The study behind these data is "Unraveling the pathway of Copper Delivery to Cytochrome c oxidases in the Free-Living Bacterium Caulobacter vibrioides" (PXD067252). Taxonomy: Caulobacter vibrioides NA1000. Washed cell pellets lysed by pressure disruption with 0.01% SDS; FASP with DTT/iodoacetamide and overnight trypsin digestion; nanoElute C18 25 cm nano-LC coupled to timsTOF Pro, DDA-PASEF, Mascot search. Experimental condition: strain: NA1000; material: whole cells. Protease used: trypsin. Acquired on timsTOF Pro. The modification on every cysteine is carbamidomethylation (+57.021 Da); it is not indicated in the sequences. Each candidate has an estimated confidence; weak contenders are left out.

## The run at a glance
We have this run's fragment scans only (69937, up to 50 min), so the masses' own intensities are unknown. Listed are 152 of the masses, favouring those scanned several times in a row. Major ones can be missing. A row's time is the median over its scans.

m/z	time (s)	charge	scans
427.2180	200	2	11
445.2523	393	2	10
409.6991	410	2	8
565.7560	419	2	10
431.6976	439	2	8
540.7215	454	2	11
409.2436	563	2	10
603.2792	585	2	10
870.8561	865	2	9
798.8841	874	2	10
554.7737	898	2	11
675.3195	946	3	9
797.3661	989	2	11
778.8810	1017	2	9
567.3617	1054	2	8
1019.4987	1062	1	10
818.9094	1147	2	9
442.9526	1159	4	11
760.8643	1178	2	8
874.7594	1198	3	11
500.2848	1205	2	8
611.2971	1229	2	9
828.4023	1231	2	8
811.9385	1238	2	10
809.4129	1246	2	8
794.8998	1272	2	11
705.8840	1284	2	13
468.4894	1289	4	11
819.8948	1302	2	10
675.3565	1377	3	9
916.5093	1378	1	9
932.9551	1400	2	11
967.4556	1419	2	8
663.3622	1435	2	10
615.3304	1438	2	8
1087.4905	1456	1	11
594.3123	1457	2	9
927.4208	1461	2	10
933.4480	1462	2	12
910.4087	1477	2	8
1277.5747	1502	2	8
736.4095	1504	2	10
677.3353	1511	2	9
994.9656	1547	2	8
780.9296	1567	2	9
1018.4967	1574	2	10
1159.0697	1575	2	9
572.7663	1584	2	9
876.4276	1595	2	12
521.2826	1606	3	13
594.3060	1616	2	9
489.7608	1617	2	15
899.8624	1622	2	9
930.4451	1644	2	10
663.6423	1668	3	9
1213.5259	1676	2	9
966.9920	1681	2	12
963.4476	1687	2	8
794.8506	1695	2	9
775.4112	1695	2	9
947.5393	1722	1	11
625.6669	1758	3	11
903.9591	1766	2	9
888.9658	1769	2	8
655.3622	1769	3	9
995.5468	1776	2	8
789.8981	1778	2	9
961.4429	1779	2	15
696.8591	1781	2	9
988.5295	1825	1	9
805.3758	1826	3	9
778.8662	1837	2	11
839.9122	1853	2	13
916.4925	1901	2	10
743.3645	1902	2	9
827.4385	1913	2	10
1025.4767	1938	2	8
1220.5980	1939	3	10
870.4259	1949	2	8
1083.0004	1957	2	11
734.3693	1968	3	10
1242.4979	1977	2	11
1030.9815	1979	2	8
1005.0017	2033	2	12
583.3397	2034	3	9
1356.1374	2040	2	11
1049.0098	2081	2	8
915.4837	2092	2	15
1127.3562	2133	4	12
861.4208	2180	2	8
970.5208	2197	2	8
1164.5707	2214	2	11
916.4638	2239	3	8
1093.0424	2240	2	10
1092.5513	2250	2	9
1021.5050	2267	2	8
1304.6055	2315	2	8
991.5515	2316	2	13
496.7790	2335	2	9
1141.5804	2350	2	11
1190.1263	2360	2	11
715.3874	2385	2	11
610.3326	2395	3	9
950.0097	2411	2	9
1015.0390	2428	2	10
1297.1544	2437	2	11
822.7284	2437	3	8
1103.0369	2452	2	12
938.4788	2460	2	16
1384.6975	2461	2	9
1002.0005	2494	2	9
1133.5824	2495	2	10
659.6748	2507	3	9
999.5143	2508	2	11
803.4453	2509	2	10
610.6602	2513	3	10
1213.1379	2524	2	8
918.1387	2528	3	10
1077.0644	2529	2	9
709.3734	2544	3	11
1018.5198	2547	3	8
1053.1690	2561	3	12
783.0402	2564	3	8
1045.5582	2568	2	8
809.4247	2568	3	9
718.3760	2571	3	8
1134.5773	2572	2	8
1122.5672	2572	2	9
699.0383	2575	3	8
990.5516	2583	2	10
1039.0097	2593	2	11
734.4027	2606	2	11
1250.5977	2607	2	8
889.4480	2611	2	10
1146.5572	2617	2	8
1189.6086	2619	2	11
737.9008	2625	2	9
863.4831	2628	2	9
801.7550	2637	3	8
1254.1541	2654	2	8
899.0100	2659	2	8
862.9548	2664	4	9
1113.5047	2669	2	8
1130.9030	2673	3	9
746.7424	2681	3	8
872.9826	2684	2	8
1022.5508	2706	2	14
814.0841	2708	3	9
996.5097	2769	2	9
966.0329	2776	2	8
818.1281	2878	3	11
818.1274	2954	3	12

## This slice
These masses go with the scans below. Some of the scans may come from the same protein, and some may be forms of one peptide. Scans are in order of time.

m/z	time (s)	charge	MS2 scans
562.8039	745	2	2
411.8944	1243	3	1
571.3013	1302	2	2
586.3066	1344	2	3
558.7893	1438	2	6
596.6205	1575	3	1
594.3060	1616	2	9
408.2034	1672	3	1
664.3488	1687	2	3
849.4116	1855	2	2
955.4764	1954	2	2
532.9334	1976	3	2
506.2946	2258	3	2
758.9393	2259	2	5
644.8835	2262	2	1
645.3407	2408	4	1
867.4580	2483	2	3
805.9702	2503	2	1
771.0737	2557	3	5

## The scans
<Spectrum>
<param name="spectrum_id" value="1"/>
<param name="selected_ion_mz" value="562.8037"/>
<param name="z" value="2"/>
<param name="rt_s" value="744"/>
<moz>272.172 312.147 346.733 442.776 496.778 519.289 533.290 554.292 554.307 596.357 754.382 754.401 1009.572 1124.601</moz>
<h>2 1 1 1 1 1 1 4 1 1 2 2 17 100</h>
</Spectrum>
Proposed sequence: DVRPKPCPR
Conf.: 99%
Fragment matches:
- y2, 272.172
- y6, 754.401
- y8, 1009.572
- b5, 596.357
- y8-NH3++, 496.778
- parent-NH3++, 554.292
- parent, 1124.601

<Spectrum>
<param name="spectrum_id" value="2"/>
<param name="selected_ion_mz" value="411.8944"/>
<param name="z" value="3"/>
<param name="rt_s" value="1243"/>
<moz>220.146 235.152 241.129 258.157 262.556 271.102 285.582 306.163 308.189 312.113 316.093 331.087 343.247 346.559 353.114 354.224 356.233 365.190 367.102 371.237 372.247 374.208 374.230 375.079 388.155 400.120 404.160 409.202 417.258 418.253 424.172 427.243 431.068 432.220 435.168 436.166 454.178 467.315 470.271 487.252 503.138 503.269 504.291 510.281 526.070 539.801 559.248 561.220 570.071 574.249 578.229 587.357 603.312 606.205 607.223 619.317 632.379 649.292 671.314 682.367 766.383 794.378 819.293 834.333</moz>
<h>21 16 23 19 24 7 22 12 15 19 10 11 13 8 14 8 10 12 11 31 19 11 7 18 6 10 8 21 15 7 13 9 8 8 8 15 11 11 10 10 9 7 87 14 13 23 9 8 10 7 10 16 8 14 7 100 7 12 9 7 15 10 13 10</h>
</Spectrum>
Proposed sequence: TRLPFDSNKR
Conf.: 99%
Fragment matches:
- y3, 417.258
- y4, 504.291
- y5, 619.317
- y6, 766.383
- y7++, 432.220
- b2, 258.157
- b3, 371.237
- b5++, 308.189
- b2-NH3, 241.129
- a3, 343.247

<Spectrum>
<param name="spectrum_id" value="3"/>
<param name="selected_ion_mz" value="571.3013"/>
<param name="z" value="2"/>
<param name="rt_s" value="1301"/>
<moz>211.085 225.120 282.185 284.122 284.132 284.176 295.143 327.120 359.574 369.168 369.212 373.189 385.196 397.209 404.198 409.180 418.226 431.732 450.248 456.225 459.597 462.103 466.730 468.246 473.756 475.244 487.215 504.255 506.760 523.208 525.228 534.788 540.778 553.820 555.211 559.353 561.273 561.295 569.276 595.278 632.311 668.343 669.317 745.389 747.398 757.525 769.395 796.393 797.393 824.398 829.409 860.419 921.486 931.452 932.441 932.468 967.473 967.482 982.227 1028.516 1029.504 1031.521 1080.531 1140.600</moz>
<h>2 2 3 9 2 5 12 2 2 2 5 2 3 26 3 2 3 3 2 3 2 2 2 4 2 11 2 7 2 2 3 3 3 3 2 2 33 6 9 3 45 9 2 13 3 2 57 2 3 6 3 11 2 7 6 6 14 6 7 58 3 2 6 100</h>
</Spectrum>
Proposed sequence: IPADIAGSGQGR
Conf.: 99%
Fragment matches:
- y5, 504.255
- y6, 561.273
- y7, 632.311
- y8, 745.389
- y9, 860.419
- y10, 931.452
- y11, 1028.516
- b3, 282.185
- b4, 397.209
- b11, 967.482
- a4, 369.212
- internal-PAD, 284.122
- internal-PADIA, 468.246

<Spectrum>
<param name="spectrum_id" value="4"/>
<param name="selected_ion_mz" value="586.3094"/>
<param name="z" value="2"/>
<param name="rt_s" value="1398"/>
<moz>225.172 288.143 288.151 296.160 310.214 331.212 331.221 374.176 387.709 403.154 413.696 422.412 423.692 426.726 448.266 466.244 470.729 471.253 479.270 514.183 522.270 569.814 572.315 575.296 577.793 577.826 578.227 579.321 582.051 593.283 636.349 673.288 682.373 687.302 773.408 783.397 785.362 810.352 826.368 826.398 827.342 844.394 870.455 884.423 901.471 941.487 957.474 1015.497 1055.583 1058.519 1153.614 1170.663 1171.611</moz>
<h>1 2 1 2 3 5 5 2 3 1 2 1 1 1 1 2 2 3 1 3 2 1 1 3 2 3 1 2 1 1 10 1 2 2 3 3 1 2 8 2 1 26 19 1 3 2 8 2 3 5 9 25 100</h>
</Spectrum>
Proposed sequence: VMAPHGLQYR
Conf.: 90%
Fragment matches:
- y3, 466.244
- y4, 579.321
- y5, 636.349
- y6, 773.408
- y7, 870.455
- y8, 941.487
- y8++, 471.253
- b6, 593.283
- b6-H2O++, 288.143
- parent-NH3++, 577.793
- parent, 1171.611

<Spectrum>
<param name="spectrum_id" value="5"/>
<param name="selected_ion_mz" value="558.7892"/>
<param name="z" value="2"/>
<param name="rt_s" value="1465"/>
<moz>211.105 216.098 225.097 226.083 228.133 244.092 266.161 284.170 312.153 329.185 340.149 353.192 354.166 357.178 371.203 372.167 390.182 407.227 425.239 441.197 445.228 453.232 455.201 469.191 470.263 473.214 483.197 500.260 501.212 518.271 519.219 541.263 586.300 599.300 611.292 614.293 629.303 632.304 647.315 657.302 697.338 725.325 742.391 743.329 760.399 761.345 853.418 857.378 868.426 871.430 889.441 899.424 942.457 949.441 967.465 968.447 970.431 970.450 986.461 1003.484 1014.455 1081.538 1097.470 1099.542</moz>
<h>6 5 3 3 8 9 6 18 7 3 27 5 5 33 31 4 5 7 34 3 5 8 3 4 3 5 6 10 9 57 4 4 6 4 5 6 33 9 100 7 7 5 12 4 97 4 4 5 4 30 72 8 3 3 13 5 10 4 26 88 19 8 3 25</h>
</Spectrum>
Proposed sequence: LNELEFSHK
Conf.: 99%
Fragment matches:
- y2, 284.170
- y3, 371.203
- y4, 518.271
- y5, 647.315
- y6, 760.399
- y7, 889.441
- y7++, 445.228
- y8, 1003.484
- b2, 228.133
- b3, 357.178
- b4, 470.263
- b5, 599.300
- b8, 970.450
- y2-H2O, 266.161
- y3-H2O, 353.192
- y4-H2O, 500.260
- y5-H2O, 629.303
- y6-H2O, 742.391
- y7-H2O, 871.430
- y8-NH3, 986.461
- b2-NH3, 211.105
- b3-NH3, 340.149
- b4-NH3, 453.232
- a3, 329.185
- internal-NE-CO, 216.098
- internal-SH, 225.097
- internal-NE-H2O, 226.083
- internal-NE, 244.092
- internal-FSH, 372.167
- internal-EFSH, 501.212

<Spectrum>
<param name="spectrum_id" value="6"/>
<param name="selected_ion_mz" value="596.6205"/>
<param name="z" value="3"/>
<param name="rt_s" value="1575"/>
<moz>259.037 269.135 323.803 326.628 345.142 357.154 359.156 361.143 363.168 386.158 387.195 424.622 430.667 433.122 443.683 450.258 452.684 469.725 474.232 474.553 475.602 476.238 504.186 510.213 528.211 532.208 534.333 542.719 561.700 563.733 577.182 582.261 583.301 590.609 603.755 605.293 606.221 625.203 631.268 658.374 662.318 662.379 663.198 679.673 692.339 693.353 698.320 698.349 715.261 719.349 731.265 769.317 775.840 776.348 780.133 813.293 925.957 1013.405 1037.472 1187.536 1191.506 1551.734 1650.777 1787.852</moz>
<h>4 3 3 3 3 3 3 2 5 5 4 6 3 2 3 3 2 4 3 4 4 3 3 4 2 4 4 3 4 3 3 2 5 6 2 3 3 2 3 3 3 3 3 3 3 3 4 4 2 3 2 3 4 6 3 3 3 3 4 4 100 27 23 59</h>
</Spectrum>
Proposed sequence: HVGGRPFTEEESWTR
Conf.: 90%
Fragment matches:
- y8, 1037.472
- y11++, 719.349
- y13, 1551.734
- y13++, 776.348
- y14, 1650.777
- parent-H2O+++, 590.609

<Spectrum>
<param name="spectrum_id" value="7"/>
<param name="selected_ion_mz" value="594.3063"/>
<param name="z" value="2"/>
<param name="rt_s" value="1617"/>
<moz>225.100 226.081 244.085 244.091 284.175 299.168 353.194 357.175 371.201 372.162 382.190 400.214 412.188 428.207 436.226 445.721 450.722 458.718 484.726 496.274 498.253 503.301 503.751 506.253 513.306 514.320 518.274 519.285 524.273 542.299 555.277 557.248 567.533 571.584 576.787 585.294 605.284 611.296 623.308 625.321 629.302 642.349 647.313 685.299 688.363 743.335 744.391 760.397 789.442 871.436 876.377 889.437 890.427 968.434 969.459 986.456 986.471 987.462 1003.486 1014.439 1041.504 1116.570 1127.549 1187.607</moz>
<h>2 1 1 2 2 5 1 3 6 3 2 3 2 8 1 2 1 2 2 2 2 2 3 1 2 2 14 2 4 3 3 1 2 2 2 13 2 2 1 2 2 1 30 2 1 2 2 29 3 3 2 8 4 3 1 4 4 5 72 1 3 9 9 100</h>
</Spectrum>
Relative to scan 5, this peptide measures about 71.03 Da heavier. Shared peaks include that scan's y2, y3, y4, y5, y6, y7 and y8. Shifted by that mass: that scan's b2 to 299.168 (b3 here), b3 to 428.207 (b4 here), b8 to 1041.504 (b9 here).
Proposed sequence: ALNELEFSHK
Conf.: 99%
Fragment matches:
- y2, 284.175
- y3, 371.201
- y4, 518.274
- y5, 647.313
- y6, 760.397
- y7, 889.437
- y8, 1003.486
- y9, 1116.570
- b3, 299.168
- b4, 428.207
- b9, 1041.504
- y3-H2O, 353.194
- y5-H2O, 629.302
- y7-H2O, 871.436
- y7-H2O++, 436.226
- y8-NH3, 986.456
- b5-NH3, 524.273
- parent-H2O++, 585.294
- parent, 1187.607
- internal-NE-H2O, 226.081
- internal-NE, 244.091
- internal-LNE, 357.175
- y8-NH3 M+1, 987.462

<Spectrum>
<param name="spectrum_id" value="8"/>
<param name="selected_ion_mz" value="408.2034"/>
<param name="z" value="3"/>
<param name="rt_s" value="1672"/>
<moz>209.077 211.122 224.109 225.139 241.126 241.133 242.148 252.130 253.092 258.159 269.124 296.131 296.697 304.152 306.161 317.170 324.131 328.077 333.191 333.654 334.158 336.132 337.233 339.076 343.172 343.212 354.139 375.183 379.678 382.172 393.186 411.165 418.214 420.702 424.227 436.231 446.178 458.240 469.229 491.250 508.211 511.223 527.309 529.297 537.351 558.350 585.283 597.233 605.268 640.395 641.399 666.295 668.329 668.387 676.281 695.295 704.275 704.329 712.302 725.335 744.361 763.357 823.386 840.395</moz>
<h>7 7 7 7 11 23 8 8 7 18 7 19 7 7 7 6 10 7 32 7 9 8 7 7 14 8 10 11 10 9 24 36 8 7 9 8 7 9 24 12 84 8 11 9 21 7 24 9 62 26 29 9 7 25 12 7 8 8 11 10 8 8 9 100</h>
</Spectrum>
Proposed sequence: WVPPGTHDWK
Conf.: 90%
Fragment matches:
- y2, 333.191
- y4, 585.283
- y7, 840.395
- y7++, 420.702
- y8++, 469.229
- y6-H2O, 725.335
- a2, 258.159
- internal-THD-H2O, 336.132
- internal-THD, 354.139
- internal-PGTH, 393.186
- internal-PGTHD, 508.211
- internal-PPGTHD, 605.268

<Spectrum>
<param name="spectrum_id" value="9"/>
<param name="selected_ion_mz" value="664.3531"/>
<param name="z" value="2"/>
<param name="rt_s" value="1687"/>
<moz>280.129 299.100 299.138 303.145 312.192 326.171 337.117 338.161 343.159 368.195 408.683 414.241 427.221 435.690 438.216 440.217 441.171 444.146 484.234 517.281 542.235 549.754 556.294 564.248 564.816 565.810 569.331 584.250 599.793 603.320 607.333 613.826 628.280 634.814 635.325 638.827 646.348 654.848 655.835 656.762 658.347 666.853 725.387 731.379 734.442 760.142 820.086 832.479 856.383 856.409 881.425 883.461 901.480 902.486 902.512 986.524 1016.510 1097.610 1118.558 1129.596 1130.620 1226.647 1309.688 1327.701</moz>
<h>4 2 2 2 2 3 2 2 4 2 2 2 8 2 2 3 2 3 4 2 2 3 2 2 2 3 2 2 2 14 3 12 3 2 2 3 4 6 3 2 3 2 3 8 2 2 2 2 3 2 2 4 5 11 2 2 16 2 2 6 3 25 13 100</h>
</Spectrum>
Proposed sequence: TPIDGLQSNNIR
Conf.: 99%
Fragment matches:
- y5, 603.320
- y6, 731.379
- y8, 901.480
- y9, 1016.510
- y10, 1129.596
- y11, 1226.647
- y11++, 613.826
- b3, 312.192
- b4, 427.221
- b5, 484.234
- b7, 725.387
- y10-H2O++, 556.294
- parent-NH3++, 655.835
- parent, 1327.701
- internal-PID, 326.171

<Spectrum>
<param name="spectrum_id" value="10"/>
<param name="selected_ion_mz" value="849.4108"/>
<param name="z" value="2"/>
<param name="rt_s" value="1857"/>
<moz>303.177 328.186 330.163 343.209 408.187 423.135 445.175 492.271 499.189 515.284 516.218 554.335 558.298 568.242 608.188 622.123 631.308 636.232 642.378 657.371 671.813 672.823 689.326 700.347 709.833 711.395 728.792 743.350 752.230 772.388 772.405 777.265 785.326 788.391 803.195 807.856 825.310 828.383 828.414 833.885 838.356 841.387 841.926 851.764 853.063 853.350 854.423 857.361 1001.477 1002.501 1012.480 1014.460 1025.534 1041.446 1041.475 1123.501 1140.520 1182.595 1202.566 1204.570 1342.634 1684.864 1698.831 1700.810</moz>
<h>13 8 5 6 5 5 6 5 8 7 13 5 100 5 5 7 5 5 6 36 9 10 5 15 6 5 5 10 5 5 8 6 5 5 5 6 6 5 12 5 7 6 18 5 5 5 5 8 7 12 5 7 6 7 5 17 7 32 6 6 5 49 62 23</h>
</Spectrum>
Proposed sequence: LAGNCPQNWVPSAQR
Conf.: 90%
Fragment matches:
- y2, 303.177
- y5, 558.298
- y6, 657.371
- y10, 1182.595
- y11, 1342.634
- y11++, 671.813
- b5, 516.218
- b9, 1041.446
- b10, 1140.520
- b5-NH3, 499.189
- b8-NH3, 838.356
- b10-NH3, 1123.501

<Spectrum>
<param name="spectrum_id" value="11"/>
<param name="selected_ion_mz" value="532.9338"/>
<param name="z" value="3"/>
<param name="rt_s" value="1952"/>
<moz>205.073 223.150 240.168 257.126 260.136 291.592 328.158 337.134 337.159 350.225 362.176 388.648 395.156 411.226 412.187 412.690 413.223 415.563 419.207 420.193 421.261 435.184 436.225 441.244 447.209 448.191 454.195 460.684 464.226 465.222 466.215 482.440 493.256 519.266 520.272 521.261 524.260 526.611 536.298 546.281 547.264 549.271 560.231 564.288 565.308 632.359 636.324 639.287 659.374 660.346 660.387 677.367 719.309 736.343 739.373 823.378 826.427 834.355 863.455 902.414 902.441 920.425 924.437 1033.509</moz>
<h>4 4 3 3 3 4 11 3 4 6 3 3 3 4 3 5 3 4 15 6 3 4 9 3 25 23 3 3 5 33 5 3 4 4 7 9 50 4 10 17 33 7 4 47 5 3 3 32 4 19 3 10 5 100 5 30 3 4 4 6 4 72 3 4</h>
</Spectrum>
Proposed sequence: QQAHVIPSPDYWR
Conf.: 99%
Fragment matches:
- y3, 524.260
- y4, 639.287
- y5, 736.343
- y6, 823.378
- y6++, 412.187
- y7, 920.425
- y8, 1033.509
- b2, 257.126
- b3, 328.158
- b4, 465.222
- b5, 564.288
- b6, 677.367
- y5-NH3, 719.309
- y7-H2O, 902.414
- b4-H2O, 447.209
- b4-NH3, 448.191
- b5-H2O, 546.281
- b5-NH3, 547.264
- b6-H2O, 659.374
- b6-NH3, 660.346
- internal-QAH, 337.159
- internal-PSPDY, 560.231

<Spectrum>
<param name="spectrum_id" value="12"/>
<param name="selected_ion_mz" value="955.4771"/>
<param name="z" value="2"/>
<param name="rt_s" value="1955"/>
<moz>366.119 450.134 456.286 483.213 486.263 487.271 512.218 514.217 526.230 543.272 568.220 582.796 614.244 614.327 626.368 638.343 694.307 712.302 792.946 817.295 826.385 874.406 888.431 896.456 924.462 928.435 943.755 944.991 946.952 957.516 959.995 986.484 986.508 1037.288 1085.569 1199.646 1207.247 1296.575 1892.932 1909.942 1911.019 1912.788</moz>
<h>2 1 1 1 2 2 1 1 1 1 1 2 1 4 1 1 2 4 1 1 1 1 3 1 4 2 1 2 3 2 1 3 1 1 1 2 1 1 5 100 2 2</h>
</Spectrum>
Proposed sequence: HMDQTVLVVSADQPDVR
Conf.: 90%
Fragment matches:
- y4, 486.263
- y5, 614.327
- y9, 986.484
- y10, 1085.569
- y10++, 543.272
- b6, 712.302
- b8, 924.462
- b3-H2O, 366.119
- b6-H2O, 694.307
- b11-NH3++, 582.796
- a8, 896.456
- parent-NH3++, 946.952
- parent, 1909.942

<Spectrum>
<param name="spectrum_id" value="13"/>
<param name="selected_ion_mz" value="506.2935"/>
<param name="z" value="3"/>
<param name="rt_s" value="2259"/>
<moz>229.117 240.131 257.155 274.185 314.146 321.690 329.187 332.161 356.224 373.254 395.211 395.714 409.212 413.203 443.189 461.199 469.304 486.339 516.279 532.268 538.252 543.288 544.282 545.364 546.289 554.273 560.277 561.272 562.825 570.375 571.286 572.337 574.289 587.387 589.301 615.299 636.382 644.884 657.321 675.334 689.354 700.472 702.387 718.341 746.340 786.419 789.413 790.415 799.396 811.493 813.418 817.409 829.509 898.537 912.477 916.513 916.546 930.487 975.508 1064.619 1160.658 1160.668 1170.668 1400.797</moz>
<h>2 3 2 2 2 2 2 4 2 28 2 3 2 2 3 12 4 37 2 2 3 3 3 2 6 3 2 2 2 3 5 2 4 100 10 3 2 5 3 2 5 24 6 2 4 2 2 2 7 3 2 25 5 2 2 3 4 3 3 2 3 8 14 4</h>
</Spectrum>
Proposed sequence: VEKPFSEITIVVR
Conf.: 99%
Fragment matches:
- y2, 274.185
- y3, 373.254
- y4, 486.339
- y5, 587.387
- y6, 700.472
- y7, 829.509
- y8, 916.546
- y10, 1160.668
- y11++, 644.884
- b2, 229.117
- b7, 817.409
- b7++, 409.212
- b8, 930.487
- b9++, 516.279
- y3-NH3, 356.224
- y7-H2O, 811.493
- y8-H2O, 898.537
- y12-NH3, 1400.797
- b7-H2O, 799.396
- b8-H2O, 912.477
- a7, 789.413
- internal-PFS, 332.161
- internal-PFSE, 461.199
- internal-PFSEI, 574.289
- internal-PFSEIT, 675.334

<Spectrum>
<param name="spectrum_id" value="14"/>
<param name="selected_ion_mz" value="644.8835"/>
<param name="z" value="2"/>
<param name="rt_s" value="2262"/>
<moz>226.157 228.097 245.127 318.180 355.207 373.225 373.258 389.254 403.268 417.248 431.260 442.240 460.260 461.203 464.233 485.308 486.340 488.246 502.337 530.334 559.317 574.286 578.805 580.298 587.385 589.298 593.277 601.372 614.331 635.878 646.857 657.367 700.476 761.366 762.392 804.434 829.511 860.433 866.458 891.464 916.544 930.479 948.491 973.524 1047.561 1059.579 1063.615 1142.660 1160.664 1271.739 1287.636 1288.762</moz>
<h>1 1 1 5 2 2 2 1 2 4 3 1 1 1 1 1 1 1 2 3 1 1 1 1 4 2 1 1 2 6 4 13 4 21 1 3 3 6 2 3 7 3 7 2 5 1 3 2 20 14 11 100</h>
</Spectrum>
Compared with scan 13, this peptide measures about 228.11 Da lighter. Shared peaks include that scan's y3, y4, y5, y6, y7, y8 and y10. Shifted by that mass: that scan's b7 to 589.298 (b5 here).
Proposed sequence: KPFSEITIVVR
Conf.: 99%
Fragment matches:
- y3, 373.258
- y4, 486.340
- y5, 587.385
- y6, 700.476
- y7, 829.511
- y8, 916.544
- y9, 1063.615
- y10, 1160.664
- b2, 226.157
- b3, 373.225
- b4, 460.260
- b5, 589.298
- y10-H2O, 1142.660
- b3-H2O, 355.207
- b4-H2O, 442.240
- parent-H2O++, 635.878
- parent, 1288.762
- internal-PFSE, 461.203
- internal-PFSEI, 574.286

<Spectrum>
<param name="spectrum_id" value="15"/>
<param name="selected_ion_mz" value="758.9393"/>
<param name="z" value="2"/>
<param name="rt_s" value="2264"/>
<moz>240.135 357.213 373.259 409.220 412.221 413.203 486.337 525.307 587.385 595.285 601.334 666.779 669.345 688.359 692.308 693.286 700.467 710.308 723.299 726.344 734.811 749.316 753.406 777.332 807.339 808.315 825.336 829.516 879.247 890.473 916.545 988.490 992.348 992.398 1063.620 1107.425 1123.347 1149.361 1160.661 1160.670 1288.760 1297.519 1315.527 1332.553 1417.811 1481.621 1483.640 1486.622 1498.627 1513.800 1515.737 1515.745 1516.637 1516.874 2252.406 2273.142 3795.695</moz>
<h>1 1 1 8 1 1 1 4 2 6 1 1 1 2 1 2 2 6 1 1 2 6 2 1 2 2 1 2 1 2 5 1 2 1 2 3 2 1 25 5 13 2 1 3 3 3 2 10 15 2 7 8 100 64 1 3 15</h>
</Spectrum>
The same neutral mass as scan 13, at another charge and at about the same time. Recurring here: that scan's y3, y4, y5, y6, y7, y8 and y10.
Proposed sequence: VEKPFSEITIVVR
Conf.: 90%
Fragment matches:
- y3, 373.259
- y4, 486.337
- y5, 587.385
- y6, 700.467
- y7, 829.516
- y8, 916.545
- y9, 1063.620
- y10, 1160.670
- y11, 1288.760
- y12, 1417.811
- b3, 357.213
- b5, 601.334
- b6, 688.359
- parent, 1516.874

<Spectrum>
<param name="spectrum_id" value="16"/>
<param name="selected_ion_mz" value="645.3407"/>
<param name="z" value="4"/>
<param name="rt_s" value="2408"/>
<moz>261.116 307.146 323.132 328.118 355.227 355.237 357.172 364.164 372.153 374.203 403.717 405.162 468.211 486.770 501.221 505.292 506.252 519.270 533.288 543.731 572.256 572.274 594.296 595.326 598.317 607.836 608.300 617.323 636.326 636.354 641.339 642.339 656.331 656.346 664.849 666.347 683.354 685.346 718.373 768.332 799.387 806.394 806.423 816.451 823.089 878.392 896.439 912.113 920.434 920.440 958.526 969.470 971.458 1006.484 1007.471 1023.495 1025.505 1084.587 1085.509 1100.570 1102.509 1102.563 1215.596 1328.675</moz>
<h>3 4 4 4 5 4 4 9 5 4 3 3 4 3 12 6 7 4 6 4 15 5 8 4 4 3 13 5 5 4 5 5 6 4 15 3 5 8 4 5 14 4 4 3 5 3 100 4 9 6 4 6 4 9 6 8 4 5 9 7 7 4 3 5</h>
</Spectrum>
Proposed sequence: IDQQIRPCFGLLLQPNLAHGCK
Conf.: 99%
Fragment matches:
- y2, 307.146
- y3, 364.164
- y4, 501.221
- y5, 572.256
- y6, 685.346
- y7, 799.387
- y8, 896.439
- b3, 357.172
- b5, 598.317
- b8++, 506.252
- b10, 1215.596
- b10++, 608.300
- b11, 1328.675
- b11++, 664.849
- y9-NH3, 1007.471
- y11-NH3++, 617.323
- b4-NH3, 468.211
- b11-NH3++, 656.331
- internal-DQQ, 372.153
- internal-PCF, 405.162

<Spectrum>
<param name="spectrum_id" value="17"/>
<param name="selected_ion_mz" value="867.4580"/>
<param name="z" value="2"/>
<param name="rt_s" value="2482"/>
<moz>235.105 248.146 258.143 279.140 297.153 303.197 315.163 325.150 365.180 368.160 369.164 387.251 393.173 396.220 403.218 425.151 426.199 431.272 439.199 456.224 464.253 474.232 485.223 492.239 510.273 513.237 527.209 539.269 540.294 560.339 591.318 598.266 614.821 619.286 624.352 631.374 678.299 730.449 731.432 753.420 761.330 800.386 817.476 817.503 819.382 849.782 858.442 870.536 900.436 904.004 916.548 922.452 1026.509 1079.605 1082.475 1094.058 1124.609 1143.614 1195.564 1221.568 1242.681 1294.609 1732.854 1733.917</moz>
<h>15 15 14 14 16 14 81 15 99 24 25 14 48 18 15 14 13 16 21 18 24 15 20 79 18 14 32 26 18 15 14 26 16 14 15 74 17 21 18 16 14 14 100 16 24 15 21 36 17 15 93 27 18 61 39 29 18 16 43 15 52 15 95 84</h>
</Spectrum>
Proposed sequence: TSGFVYYVSVAGVTGVK
Conf.: 99%
Fragment matches:
- y3, 303.197
- y6, 560.339
- y7, 631.374
- y8, 730.449
- y9, 817.476
- y10, 916.548
- y11, 1079.605
- y12, 1242.681
- b4, 393.173
- b5, 492.239
- b5-H2O, 474.232
- a4, 365.180
- parent-H2O++, 858.442
- internal-SVA, 258.143
- internal-SVAG, 315.163
- internal-VYY, 426.199

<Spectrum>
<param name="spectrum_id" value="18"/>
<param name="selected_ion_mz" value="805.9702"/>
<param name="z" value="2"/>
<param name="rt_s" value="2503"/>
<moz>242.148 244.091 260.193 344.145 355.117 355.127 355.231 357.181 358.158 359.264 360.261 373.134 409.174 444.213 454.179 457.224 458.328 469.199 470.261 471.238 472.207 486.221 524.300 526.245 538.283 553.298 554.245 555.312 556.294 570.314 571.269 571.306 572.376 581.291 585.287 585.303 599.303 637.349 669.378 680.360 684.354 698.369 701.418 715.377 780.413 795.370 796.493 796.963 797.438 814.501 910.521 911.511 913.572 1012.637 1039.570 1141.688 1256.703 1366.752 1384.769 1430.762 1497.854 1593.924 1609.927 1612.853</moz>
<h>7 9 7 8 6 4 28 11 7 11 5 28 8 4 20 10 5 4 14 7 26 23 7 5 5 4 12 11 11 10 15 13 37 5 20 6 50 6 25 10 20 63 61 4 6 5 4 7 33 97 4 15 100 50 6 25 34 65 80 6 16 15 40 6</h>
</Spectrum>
Proposed sequence: unidentified

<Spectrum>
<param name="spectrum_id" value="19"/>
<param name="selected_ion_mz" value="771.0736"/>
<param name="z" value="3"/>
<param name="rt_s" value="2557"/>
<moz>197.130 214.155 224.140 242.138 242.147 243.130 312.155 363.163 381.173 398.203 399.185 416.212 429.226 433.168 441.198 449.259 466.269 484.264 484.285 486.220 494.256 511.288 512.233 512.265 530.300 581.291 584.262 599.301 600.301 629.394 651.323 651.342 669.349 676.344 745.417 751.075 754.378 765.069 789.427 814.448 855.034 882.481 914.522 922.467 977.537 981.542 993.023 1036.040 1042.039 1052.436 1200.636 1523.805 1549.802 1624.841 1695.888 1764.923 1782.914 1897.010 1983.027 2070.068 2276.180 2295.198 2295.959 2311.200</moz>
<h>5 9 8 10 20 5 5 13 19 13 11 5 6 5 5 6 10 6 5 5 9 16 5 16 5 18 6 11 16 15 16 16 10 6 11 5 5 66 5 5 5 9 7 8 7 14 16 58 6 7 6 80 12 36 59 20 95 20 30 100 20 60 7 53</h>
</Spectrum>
Proposed sequence: QLSSLSATPVGASMVHDLVAATR
Conf.: 90%
Fragment matches:
- y7, 745.417
- y8, 882.481
- y9, 981.542
- y15, 1523.805
- y16, 1624.841
- y17, 1695.888
- y18, 1782.914
- y20, 1983.027
- y21, 2070.068
- b2, 242.147
- b4, 416.212
- y18-H2O, 1764.923
- b2-H2O, 224.140
- b3-NH3, 312.155
- b4-H2O, 398.203
- b4-NH3, 399.185
- b5-H2O, 511.288
- b5-NH3, 512.265
- b6-NH3, 599.301
- b7-H2O, 669.349
- a2, 214.155
- parent-H2O+++, 765.069
- parent, 2311.200

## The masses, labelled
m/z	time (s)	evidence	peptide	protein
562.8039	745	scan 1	DVRPKPCPR	stpB
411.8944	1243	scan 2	TRLPFDSNKR	TonB-dependent receptor (A0A0H3CBQ7)
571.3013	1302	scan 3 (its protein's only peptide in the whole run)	IPADIAGSGQGR	Endo-1,3-1,4-beta glucanase-related protein (A0A0H3C8R4) (rests on one peptide)
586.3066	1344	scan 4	VMAPHGLQYR	TonB-dependent receptor (A0A0H3CBQ7)
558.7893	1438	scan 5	LNELEFSHK	rplV
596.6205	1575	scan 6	HVGGRPFTEEESWTR	Ribosomal-protein-alanine acetyltransferase (A0A0H3C8Q8)
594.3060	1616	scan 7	ALNELEFSHK	rplV
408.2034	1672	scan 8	WVPPGTHDWK	ubiG
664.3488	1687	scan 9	TPIDGLQSNNIR	TonB-dependent receptor (A0A0H3CBQ7)
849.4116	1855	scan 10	LAGNCPQNWVPSAQR	TonB-dependent receptor (A0A0H3CBQ7)
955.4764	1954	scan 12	HMDQTVLVVSADQPDVR	hfsB
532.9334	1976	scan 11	QQAHVIPSPDYWR	hfsB
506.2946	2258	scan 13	VEKPFSEITIVVR	rplV
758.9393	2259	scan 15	VEKPFSEITIVVR	rplV
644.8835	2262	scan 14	KPFSEITIVVR	rplV
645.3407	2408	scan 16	IDQQIRPCFGLLLQPNLAHGCK	stpB
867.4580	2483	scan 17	TSGFVYYVSVAGVTGVK	trpA
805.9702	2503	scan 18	unknown	-
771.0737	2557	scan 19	QLSSLSATPVGASMVHDLVAATR	Uncharacterized protein (A0A0H3IZC6)

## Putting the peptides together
- Scans 1 and 16: 2 peptides of Stalk cross-band protein StpB (stpB, A0A0H3CAY8). These scans cover residues 35-56 and 59-67 of its 474 residues.
- Scans 2, 4, 9 and 10: 4 peptides of TonB-dependent receptor (CCNA_02895, A0A0H3CBQ7). These scans cover residues 185-194, 377-388, 631-645 and 778-787 of its 1073 residues.
- Scans 5, 7, 13, 14 and 15: 4 peptides of Large ribosomal subunit protein uL22 (rplV, Q9A8U8). These scans cover residues 44-53 and 108-120 of its 126 residues.
- Scans 11 and 12: 2 peptides of Polysaccharide autokinase-related protein hfsB (hfsB, A0A0H3CAV0). These scans cover residues 140-152 and 180-196 of its 233 residues.